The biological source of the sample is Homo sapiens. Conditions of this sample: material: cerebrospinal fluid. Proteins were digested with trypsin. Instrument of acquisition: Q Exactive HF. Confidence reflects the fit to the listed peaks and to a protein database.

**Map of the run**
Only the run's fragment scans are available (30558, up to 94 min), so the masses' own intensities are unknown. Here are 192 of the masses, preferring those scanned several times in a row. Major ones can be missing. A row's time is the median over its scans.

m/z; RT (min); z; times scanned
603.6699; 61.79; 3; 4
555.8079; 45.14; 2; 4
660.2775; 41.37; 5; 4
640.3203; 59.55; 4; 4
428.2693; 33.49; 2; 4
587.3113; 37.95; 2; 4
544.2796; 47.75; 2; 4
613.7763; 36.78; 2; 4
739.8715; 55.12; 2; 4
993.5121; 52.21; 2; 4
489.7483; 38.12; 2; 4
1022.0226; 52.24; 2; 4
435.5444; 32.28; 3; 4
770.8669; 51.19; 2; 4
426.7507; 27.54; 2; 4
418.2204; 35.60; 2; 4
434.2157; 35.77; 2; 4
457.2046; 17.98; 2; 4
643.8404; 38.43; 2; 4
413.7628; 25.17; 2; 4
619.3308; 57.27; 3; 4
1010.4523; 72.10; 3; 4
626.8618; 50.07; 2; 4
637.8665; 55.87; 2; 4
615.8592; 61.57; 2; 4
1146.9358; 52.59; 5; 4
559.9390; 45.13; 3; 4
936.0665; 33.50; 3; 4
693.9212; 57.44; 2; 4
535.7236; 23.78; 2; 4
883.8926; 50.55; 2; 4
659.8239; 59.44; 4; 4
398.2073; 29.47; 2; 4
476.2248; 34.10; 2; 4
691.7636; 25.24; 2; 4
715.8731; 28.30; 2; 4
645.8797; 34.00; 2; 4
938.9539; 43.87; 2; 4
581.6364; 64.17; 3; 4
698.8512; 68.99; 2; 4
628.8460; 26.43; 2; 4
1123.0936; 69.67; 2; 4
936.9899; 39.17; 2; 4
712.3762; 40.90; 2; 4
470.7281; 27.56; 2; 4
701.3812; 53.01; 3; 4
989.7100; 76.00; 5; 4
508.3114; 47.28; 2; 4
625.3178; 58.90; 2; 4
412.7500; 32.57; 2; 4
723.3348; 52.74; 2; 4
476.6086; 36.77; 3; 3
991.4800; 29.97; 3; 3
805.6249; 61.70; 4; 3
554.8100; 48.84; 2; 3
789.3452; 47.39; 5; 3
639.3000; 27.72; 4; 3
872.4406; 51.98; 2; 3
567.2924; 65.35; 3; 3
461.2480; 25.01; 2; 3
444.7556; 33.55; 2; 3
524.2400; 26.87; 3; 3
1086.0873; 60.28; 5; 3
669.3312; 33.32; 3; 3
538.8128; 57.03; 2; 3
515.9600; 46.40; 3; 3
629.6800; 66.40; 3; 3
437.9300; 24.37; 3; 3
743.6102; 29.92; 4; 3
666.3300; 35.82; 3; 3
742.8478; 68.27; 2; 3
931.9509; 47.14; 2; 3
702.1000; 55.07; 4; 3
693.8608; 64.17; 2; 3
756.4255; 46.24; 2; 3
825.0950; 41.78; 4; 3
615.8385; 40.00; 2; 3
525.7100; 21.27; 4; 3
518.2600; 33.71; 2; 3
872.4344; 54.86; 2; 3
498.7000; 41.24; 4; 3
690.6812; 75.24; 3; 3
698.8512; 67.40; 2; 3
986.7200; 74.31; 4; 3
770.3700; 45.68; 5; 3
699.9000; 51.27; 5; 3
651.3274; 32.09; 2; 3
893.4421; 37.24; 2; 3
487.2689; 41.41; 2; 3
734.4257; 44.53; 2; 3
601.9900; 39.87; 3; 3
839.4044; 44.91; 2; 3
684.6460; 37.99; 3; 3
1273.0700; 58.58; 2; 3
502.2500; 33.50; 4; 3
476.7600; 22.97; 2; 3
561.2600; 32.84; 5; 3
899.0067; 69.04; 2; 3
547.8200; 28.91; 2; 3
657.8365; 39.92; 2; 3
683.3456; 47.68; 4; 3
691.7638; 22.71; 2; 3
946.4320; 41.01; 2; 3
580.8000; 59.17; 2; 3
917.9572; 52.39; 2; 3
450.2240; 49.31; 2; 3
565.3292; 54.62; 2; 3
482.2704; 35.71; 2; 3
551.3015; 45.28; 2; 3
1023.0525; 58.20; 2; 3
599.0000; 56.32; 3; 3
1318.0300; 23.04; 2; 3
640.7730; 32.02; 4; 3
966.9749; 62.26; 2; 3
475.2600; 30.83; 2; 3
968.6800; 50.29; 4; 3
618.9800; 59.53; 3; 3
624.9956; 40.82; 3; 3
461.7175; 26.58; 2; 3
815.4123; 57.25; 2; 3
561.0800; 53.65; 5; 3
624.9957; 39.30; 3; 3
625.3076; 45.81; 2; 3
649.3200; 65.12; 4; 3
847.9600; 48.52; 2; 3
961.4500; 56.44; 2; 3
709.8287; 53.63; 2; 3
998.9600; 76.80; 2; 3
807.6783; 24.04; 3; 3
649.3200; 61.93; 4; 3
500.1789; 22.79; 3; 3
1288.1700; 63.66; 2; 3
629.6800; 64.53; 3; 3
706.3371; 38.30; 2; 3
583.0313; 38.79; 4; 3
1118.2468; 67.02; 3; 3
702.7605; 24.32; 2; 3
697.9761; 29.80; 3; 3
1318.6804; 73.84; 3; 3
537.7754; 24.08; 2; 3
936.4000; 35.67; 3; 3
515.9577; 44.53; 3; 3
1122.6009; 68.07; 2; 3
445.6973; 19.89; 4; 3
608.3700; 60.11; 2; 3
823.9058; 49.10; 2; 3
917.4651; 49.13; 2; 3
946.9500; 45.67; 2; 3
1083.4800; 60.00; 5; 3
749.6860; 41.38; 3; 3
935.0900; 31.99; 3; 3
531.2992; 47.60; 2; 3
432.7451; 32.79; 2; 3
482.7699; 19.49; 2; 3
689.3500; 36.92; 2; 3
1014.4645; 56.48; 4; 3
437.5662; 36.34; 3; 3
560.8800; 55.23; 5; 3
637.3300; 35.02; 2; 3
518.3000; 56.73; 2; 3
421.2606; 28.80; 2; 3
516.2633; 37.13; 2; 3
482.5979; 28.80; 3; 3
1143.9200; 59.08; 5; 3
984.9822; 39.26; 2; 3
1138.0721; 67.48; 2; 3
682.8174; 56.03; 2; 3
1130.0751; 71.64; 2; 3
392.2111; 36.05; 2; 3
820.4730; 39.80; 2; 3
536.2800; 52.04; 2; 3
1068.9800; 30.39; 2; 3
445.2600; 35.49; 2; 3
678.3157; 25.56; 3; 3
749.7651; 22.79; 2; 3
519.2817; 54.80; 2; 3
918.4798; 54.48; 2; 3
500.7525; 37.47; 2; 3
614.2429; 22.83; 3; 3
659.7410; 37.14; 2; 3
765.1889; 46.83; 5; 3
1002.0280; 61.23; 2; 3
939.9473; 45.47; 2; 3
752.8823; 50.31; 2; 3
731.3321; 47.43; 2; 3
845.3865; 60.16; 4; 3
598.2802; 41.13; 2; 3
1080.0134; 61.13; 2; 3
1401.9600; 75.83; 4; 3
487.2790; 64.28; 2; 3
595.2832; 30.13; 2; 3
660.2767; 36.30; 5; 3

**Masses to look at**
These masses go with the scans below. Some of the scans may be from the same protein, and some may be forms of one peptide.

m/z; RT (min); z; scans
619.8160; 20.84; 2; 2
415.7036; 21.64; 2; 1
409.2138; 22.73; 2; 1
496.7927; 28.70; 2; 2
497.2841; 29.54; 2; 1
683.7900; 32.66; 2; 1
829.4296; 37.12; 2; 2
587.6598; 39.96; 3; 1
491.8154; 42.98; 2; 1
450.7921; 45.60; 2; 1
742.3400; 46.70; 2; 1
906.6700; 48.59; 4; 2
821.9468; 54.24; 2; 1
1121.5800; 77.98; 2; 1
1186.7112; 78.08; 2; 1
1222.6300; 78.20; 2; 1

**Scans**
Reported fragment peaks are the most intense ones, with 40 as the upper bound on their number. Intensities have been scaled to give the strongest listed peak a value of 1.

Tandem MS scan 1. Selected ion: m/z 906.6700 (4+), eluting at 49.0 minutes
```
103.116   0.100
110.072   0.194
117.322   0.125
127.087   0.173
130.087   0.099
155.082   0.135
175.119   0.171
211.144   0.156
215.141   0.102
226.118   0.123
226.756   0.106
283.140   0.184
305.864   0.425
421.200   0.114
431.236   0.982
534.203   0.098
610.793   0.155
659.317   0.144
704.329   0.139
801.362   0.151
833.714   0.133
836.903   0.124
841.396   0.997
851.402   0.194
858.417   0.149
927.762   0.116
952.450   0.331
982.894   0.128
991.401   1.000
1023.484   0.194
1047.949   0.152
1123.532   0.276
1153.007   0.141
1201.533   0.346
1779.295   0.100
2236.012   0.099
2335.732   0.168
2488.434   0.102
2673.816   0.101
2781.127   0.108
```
Best hit: DHSHGPPLPQGPPPLLPMSCSSCQHATFGTN[+0.9840]GAQR
Match confidence: probable, 90%
From: Histidine-rich glycoprotein (HRG, P04196)
Explained peaks: imm. H 110.072; GP-28 internal 127.087; GP internal 155.082; y1 175.119; PL internal 211.144; PQ internal 226.118; PQG internal 283.140; b8^2+ 421.200; y4 431.236; b5 534.203; b12^2+ 610.793; b13^2+ 659.317; y7 704.329; b8 841.396; y8 851.402; y9 952.450; y10 1023.484; b11 1123.532

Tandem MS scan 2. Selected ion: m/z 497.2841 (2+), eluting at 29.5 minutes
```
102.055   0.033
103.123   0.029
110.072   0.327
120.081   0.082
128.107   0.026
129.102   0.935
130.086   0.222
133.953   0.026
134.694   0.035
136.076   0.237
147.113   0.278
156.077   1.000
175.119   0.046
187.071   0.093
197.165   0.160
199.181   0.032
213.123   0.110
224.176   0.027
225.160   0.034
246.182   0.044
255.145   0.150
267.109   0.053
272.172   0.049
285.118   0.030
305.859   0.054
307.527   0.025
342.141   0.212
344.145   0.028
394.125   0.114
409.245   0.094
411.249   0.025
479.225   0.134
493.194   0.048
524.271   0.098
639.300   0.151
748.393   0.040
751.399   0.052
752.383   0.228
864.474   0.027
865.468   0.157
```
Best hit: KLIN(+0.98)DYVK
Match confidence: secure, 99%
From: Alpha-1-antichymotrypsin (SERPINA3, P01011)
Explained peaks: y1-18 129.102; y1-17 130.086; imm. Y 136.076; y1 147.113; b2-18 224.176; b2-17 225.160; y2 246.182; IN(+0.98)D internal 344.145; N(+0.98)DY internal 394.125; y3 409.245; N(+0.98)DYV internal 493.194; y4 524.271; y5 639.300; b6 748.393; y6 752.383; y7 865.468

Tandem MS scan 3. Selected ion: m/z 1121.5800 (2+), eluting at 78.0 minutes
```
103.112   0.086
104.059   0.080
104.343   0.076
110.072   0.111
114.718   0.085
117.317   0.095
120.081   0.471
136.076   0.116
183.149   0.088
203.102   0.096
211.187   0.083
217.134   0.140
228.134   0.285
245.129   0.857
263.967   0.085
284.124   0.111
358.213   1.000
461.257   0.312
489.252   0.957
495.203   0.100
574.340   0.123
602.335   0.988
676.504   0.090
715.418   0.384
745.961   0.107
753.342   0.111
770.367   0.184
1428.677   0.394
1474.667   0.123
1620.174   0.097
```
Best hit: PFLMIIVPTDTQNIFFMSK
Match confidence: probable, 90%
From: Alpha-1-antichymotrypsin (SERPINA3, P01011)
Explained peaks: imm. F 120.081; a2 217.134; NI internal 228.134; b2 245.129; b3 358.213; a4 461.257; b4 489.252; a5 574.340; b5 602.335; b6 715.418; y12 1428.677

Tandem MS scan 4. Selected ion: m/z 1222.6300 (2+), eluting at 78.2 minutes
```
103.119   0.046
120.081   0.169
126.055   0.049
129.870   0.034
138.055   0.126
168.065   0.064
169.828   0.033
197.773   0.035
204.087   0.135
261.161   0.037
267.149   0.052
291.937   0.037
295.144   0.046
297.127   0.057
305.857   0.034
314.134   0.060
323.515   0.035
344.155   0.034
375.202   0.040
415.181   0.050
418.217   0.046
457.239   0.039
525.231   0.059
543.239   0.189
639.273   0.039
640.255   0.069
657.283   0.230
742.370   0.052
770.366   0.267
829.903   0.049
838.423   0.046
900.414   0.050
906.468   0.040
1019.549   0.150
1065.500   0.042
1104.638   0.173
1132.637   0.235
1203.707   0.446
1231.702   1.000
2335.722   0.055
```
Best hit: FNRPFLMIIVPTDTQNIFFM
Match confidence: probable, 90%
From: Alpha-1-antichymotrypsin (SERPINA3, P01011)
Explained peaks: imm. F 120.081; y2 297.127; PTD internal 314.134; TQN internal 344.155; NIF internal 375.202; PTDT internal 415.181; b3 418.217; TQNI internal 457.239; PTDTQ internal 543.239; PTDTQN internal 657.283; y7 900.414; b7 906.468; b8 1019.549; a9 1104.638; b9 1132.637; a10 1203.707; b10 1231.702

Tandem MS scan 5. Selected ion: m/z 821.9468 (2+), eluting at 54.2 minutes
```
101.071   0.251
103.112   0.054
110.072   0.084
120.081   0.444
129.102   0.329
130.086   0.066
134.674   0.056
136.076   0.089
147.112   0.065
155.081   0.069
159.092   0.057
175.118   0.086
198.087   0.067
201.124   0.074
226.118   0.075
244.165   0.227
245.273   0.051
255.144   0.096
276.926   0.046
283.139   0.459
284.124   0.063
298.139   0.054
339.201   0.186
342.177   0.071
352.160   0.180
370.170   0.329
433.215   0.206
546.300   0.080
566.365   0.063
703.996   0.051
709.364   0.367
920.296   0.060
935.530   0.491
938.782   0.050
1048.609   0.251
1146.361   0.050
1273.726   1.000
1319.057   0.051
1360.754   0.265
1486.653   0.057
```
Best hit: PGQSPQLLIYLGSNR
Match confidence: secure, 99%
From: Immunoglobulin kappa variable 2D-28 (IGKV2D-28, P01615)
Explained peaks: imm. Q 101.071; imm. Y 136.076; b2 155.081; y1 175.118; PQ internal 226.118; a3 255.144; b3 283.139; PQL internal 339.201; a4 342.177; b4-18 352.160; b4 370.170; y4 433.215; y5 546.300; y6 709.364; y8 935.530; y9 1048.609; y11 1273.726; y12 1360.754

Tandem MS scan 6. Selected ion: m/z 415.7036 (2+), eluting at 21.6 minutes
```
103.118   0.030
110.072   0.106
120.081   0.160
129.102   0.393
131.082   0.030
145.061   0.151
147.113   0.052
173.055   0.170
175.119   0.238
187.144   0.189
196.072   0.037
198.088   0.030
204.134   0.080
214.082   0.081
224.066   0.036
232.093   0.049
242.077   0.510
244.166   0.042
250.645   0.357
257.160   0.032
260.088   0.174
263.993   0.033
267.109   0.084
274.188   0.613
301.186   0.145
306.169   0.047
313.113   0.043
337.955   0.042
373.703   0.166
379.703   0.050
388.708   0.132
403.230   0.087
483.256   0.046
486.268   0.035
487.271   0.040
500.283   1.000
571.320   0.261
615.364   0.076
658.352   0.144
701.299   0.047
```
Best hit: DGSAPEVR
Match confidence: secure, 99%
From: Neurosecretory protein VGF (VGF, O15240)
Explained peaks: a2 145.061; b2 173.055; y1 175.119; a3 232.093; b3-18 242.077; y4^2+ 250.645; y2-17 257.160; b3 260.088; y2 274.188; b4-18 313.113; y3 403.230; y4-17 483.256; y4 500.283; y5 571.320; y6 658.352

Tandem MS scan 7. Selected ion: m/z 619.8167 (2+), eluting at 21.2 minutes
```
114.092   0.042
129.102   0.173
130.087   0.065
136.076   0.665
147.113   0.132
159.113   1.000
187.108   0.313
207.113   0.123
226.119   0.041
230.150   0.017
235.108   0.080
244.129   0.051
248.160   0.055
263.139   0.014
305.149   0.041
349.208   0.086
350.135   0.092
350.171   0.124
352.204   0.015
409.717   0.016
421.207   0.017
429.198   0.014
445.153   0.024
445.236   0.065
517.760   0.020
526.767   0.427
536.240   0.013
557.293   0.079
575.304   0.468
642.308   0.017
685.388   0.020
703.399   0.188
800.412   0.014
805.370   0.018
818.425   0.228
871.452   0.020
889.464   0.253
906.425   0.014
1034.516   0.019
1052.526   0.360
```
Best hit: SVYADKPETTK
Match confidence: secure, 99%
From: Alpha-1-acid glycoprotein 1 (ORM1, P02763)
Explained peaks: y1-18 129.102; y1-17 130.087; imm. Y 136.076; y1 147.113; a2 159.113; b2 187.108; YA-28 internal 207.113; y2-18 230.150; YA internal 235.108; DK internal 244.129; y2 248.160; VY internal 263.139; y3 349.208; YAD internal 350.135; b3 350.171; y6^2+ 352.204; y7^2+ 409.717; b4 421.207; PETT internal 429.198; y8^2+ 445.236; y9-18^2+ 517.760; y9^2+ 526.767; b5 536.240; y5-18 557.293; y5 575.304; y6-18 685.388; y6 703.399; y7-18 800.412; y7 818.425; y8-18 871.452; y8 889.464; y9-18 1034.516; y9 1052.526

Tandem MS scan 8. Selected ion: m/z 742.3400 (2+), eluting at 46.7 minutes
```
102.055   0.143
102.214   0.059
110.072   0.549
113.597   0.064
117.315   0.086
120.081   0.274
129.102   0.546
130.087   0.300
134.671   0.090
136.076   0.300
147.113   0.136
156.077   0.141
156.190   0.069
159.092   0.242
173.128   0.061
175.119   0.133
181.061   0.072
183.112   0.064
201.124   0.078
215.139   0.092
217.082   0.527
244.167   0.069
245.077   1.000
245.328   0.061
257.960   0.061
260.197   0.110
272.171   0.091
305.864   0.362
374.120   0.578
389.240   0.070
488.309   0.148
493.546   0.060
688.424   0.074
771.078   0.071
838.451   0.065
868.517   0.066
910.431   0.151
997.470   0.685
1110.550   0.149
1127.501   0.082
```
Best hit: DEELSC[+119.0041]TVVELK
Match confidence: uncertain, 40%
From: Alpha-1-antichymotrypsin (SERPINA3, P01011), if the peptide is right
Explained peaks: imm. E 102.055; y1-18 129.102; y1-17 130.087; y1 147.113; LS-28 internal 173.128; LS-18 internal 183.112; LS internal 201.124; a2 217.082; b2 245.077; y2 260.197; b3 374.120; y3 389.240; y4 488.309; y6 688.424; y7 910.431; y8 997.470; y9 1110.550

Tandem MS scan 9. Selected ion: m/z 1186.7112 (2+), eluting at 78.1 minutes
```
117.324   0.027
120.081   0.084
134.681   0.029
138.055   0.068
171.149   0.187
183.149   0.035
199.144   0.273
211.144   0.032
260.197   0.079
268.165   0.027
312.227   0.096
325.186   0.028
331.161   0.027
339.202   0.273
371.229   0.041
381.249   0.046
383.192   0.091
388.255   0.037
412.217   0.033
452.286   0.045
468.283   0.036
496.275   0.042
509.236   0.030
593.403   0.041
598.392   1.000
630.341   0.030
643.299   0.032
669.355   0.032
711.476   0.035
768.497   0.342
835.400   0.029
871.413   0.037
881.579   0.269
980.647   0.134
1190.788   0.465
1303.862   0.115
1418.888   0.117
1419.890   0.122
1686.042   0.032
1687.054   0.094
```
Best hit: VVLSSGSGPGLDLPLVLGLPLQLK
Match confidence: secure, 99%
From: Sex hormone-binding globulin (SHBG, P04278)
Explained peaks: a2 171.149; LP-28 internal 183.149; b2 199.144; LP internal 211.144; y2 260.197; PGL internal 268.165; b3 312.227; GPGL internal 325.186; PLQ internal 339.202; y3-17 371.229; b4-18 381.249; PGLD internal 383.192; y3 388.255; LPLQ internal 452.286; b5-18 468.283; PGLDL internal 496.275; PLVLGL internal 593.403; y5 598.392; b7 630.341; b8-18 669.355; y6 711.476; y7 768.497; y8 881.579; y9 980.647; y11 1190.788; y12 1303.862; y13 1418.888; y13 isotope 1419.890; y16 1686.042

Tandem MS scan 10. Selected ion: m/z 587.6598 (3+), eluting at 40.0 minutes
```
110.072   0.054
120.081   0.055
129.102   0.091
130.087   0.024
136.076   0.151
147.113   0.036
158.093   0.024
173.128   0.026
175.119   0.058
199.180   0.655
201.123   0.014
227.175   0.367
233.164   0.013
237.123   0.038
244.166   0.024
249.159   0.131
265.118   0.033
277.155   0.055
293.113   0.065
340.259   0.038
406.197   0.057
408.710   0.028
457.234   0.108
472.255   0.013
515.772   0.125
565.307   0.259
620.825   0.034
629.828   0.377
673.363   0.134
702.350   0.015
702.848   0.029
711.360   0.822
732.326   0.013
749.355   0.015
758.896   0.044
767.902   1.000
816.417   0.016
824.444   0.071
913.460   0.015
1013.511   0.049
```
Best hit: LILTEGKN(+0.98)PPFFDIR
Match confidence: uncertain, 40%
From: Titin (TTN, Q8WZ42), if the peptide is right
Explained peaks: imm. F 120.081; y1-17 158.093; y1 175.119; a2 199.180; b2 227.175; b3 340.259; y12-18^2+ 702.350; y12-17^2+ 702.848; y12^2+ 711.360; y13-18^2+ 758.896; y13^2+ 767.902; y14^2+ 824.444

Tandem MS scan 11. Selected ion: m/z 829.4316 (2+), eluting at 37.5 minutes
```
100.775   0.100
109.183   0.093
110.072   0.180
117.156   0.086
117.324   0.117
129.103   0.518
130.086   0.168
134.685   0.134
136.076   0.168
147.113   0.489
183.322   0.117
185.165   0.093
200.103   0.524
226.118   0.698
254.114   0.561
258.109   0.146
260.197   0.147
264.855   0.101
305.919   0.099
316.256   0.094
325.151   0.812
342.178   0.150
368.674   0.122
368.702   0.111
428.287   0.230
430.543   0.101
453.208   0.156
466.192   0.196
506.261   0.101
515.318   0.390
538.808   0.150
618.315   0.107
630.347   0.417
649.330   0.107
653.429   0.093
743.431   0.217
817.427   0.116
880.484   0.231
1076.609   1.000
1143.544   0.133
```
Best hit: N(-17.03)GVAQEPVHLDSPAIK
Match confidence: favoured, 70%
From: Alpha-1B-glycoprotein (A1BG, P04217), if the peptide is right
Explained peaks: imm. H 110.072; y1-18 129.103; y1-17 130.086; y1 147.113; AQ internal 200.103; a3 226.118; b3 254.114; QE internal 258.109; y2 260.197; b4 325.151; y4 428.287; b5 453.208; y5 515.318; y10^2+ 538.808; y6 630.347; PVHLDS internal 649.330; y7 743.431; y8 880.484; y10 1076.609; b11 1143.544

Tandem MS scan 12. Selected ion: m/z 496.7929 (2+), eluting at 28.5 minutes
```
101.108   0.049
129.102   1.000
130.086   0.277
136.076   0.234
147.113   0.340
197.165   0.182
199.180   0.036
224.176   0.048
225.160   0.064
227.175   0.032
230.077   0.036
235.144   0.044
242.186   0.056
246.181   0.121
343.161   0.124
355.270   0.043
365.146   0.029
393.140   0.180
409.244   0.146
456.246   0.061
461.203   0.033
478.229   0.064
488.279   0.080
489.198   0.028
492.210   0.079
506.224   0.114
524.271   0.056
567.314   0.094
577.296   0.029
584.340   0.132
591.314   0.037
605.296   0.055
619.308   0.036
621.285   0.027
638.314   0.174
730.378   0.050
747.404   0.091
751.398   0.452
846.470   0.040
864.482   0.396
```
Relative to scan 2, this peptide measures about 0.98 Da lighter. The peaks in common include scan 2's y1, y2, y3 and y4. Shifted by that mass: scan 2's b6 to 747.404, y5 to 638.314, y6 to 751.398, y7 to 864.482.
Best hit: KLINDYVK
Match confidence: secure, 99%
From: Alpha-1-antichymotrypsin (SERPINA3, P01011)
Explained peaks: a1 101.108; y1-18 129.102; y1-17 130.086; imm. Y 136.076; y1 147.113; LI-28 internal 199.180; b2-18 224.176; b2-17 225.160; LI internal 227.175; ND internal 230.077; b2 242.186; y2 246.181; IND internal 343.161; b3 355.270; NDY internal 393.140; y3 409.244; LIND internal 456.246; precursor-17^2+ 488.279; NDYV internal 492.210; INDY internal 506.224; y4 524.271; b5-17 567.314; b5 584.340; y5-17 621.285; y5 638.314; b6-17 730.378; b6 747.404; y6 751.398; b7 846.470; y7 864.482

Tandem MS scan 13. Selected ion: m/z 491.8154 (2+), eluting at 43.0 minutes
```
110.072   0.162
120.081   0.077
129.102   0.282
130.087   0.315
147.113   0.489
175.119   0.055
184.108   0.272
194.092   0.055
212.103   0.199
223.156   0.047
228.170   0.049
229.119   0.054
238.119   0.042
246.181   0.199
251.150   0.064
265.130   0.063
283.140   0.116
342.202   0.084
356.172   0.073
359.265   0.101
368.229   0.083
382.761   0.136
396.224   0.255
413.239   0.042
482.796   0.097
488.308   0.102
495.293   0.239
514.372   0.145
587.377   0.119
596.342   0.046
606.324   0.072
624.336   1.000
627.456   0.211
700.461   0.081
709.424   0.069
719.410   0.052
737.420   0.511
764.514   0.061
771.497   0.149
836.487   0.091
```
Best hit: FAHLLILR
Match confidence: favoured, 80%
From: Alpha-1-acid glycoprotein 1 (ORM1, P02763), if the peptide is right
Explained peaks: imm. H 110.072; imm. F 120.081; y1 175.119; b3 356.172; y6^2+ 382.761; y4 514.372; y5 627.456; y6 764.514

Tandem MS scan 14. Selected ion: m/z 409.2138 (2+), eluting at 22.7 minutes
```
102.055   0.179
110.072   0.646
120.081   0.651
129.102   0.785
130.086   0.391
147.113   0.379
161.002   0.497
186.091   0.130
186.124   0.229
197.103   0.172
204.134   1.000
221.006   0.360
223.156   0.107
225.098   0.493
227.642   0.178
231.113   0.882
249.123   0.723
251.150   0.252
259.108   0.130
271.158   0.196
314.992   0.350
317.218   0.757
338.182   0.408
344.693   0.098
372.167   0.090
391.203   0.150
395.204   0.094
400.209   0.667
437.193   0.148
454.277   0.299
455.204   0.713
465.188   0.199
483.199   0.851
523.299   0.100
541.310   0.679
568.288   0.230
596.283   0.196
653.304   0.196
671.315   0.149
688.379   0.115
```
Best hit: EFSHLGK
Match confidence: secure, 99%
From: Vitamin D-binding protein (GC, P02774)
Explained peaks: a1 102.055; imm. H 110.072; imm. F 120.081; y1-18 129.102; y1-17 130.086; y1 147.113; y2-18 186.124; SH-28 internal 197.103; y2 204.134; HL-28 internal 223.156; SH internal 225.098; y4^2+ 227.642; a2 249.123; HL internal 251.150; b2-18 259.108; y5^2+ 271.158; y3 317.218; SHL internal 338.182; y6^2+ 344.693; FSH internal 372.167; SHLG internal 395.204; precursor-18^2+ 400.209; y4 454.277; b4-18 483.199; y5-18 523.299; y5 541.310; b5-18 596.283; b6-18 653.304; b6 671.315; y6 688.379

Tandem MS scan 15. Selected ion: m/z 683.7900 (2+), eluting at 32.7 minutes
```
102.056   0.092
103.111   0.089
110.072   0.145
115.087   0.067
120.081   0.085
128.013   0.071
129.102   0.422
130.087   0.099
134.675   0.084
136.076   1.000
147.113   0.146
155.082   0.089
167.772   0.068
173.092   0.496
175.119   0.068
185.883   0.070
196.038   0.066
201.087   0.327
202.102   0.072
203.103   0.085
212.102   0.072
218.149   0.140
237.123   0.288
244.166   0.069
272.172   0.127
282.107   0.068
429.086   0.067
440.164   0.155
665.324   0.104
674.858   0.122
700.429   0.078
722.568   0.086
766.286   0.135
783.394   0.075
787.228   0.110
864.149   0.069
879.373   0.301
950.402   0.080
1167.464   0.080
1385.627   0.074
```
Best hit: AEDTALYYC[+119.0041]AK
Match confidence: uncertain, 40%
From: Immunoglobulin heavy variable 3-43D (IGHV3-43D, P0DP04) (or a close relative), if the peptide is right
Explained peaks: imm. E 102.056; y1-18 129.102; y1-17 130.087; imm. Y 136.076; y1 147.113; a2 173.092; b2 201.087; y2 218.149; y3 440.164; y5 766.286; y6 879.373; y7 950.402

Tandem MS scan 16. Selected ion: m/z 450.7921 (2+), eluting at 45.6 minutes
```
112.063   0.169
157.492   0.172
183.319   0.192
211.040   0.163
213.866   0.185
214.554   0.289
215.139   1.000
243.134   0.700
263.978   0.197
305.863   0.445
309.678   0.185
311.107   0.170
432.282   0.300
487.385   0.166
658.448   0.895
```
Best hit: IEIIATLK
Match confidence: probable, 90%
From: C-X-C motif chemokine 9 (CXCL9, Q07325)
Explained peaks: a2 215.139; b2 243.134; y4 432.282; y6 658.448

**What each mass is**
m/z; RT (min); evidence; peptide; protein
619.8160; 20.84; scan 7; SVYADKPETTK; ORM1
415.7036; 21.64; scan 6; DGSAPEVR; VGF
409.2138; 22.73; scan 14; EFSHLGK; GC
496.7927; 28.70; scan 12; KLINDYVK; SERPINA3
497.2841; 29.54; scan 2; KLIN(+0.98)DYVK; SERPINA3
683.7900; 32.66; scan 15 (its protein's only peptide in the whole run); AEDTALYYC[+119.0041]AK (only a guess); IGHV3-43D (or a close relative), if the peptide is right (rests on one peptide)
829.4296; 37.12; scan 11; N(-17.03)GVAQEPVHLDSPAIK (uncertain); A1BG, if the peptide is right
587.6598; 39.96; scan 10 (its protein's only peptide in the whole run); LILTEGKN(+0.98)PPFFDIR (only a guess); TTN, if the peptide is right (rests on one peptide)
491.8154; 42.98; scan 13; FAHLLILR (uncertain); ORM1, if the peptide is right
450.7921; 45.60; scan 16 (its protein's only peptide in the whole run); IEIIATLK; CXCL9 (rests on one peptide)
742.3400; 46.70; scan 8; DEELSC[+119.0041]TVVELK (only a guess); SERPINA3, if the peptide is right
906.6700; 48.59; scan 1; DHSHGPPLPQGPPPLLPMSCSSCQHATFGTN[+0.9840]GAQR; HRG
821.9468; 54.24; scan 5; PGQSPQLLIYLGSNR; IGKV2D-28
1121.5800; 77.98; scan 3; PFLMIIVPTDTQNIFFMSK; SERPINA3
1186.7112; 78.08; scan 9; VVLSSGSGPGLDLPLVLGLPLQLK; SHBG
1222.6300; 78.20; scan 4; FNRPFLMIIVPTDTQNIFFM; SERPINA3

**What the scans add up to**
- Scans 2, 3, 4 and 12: 3 peptides of Alpha-1-antichymotrypsin (SERPINA3, P01011). These scans cover residues 178-185 and 395-416 of its 423 residues. Scan 8 may belong here too.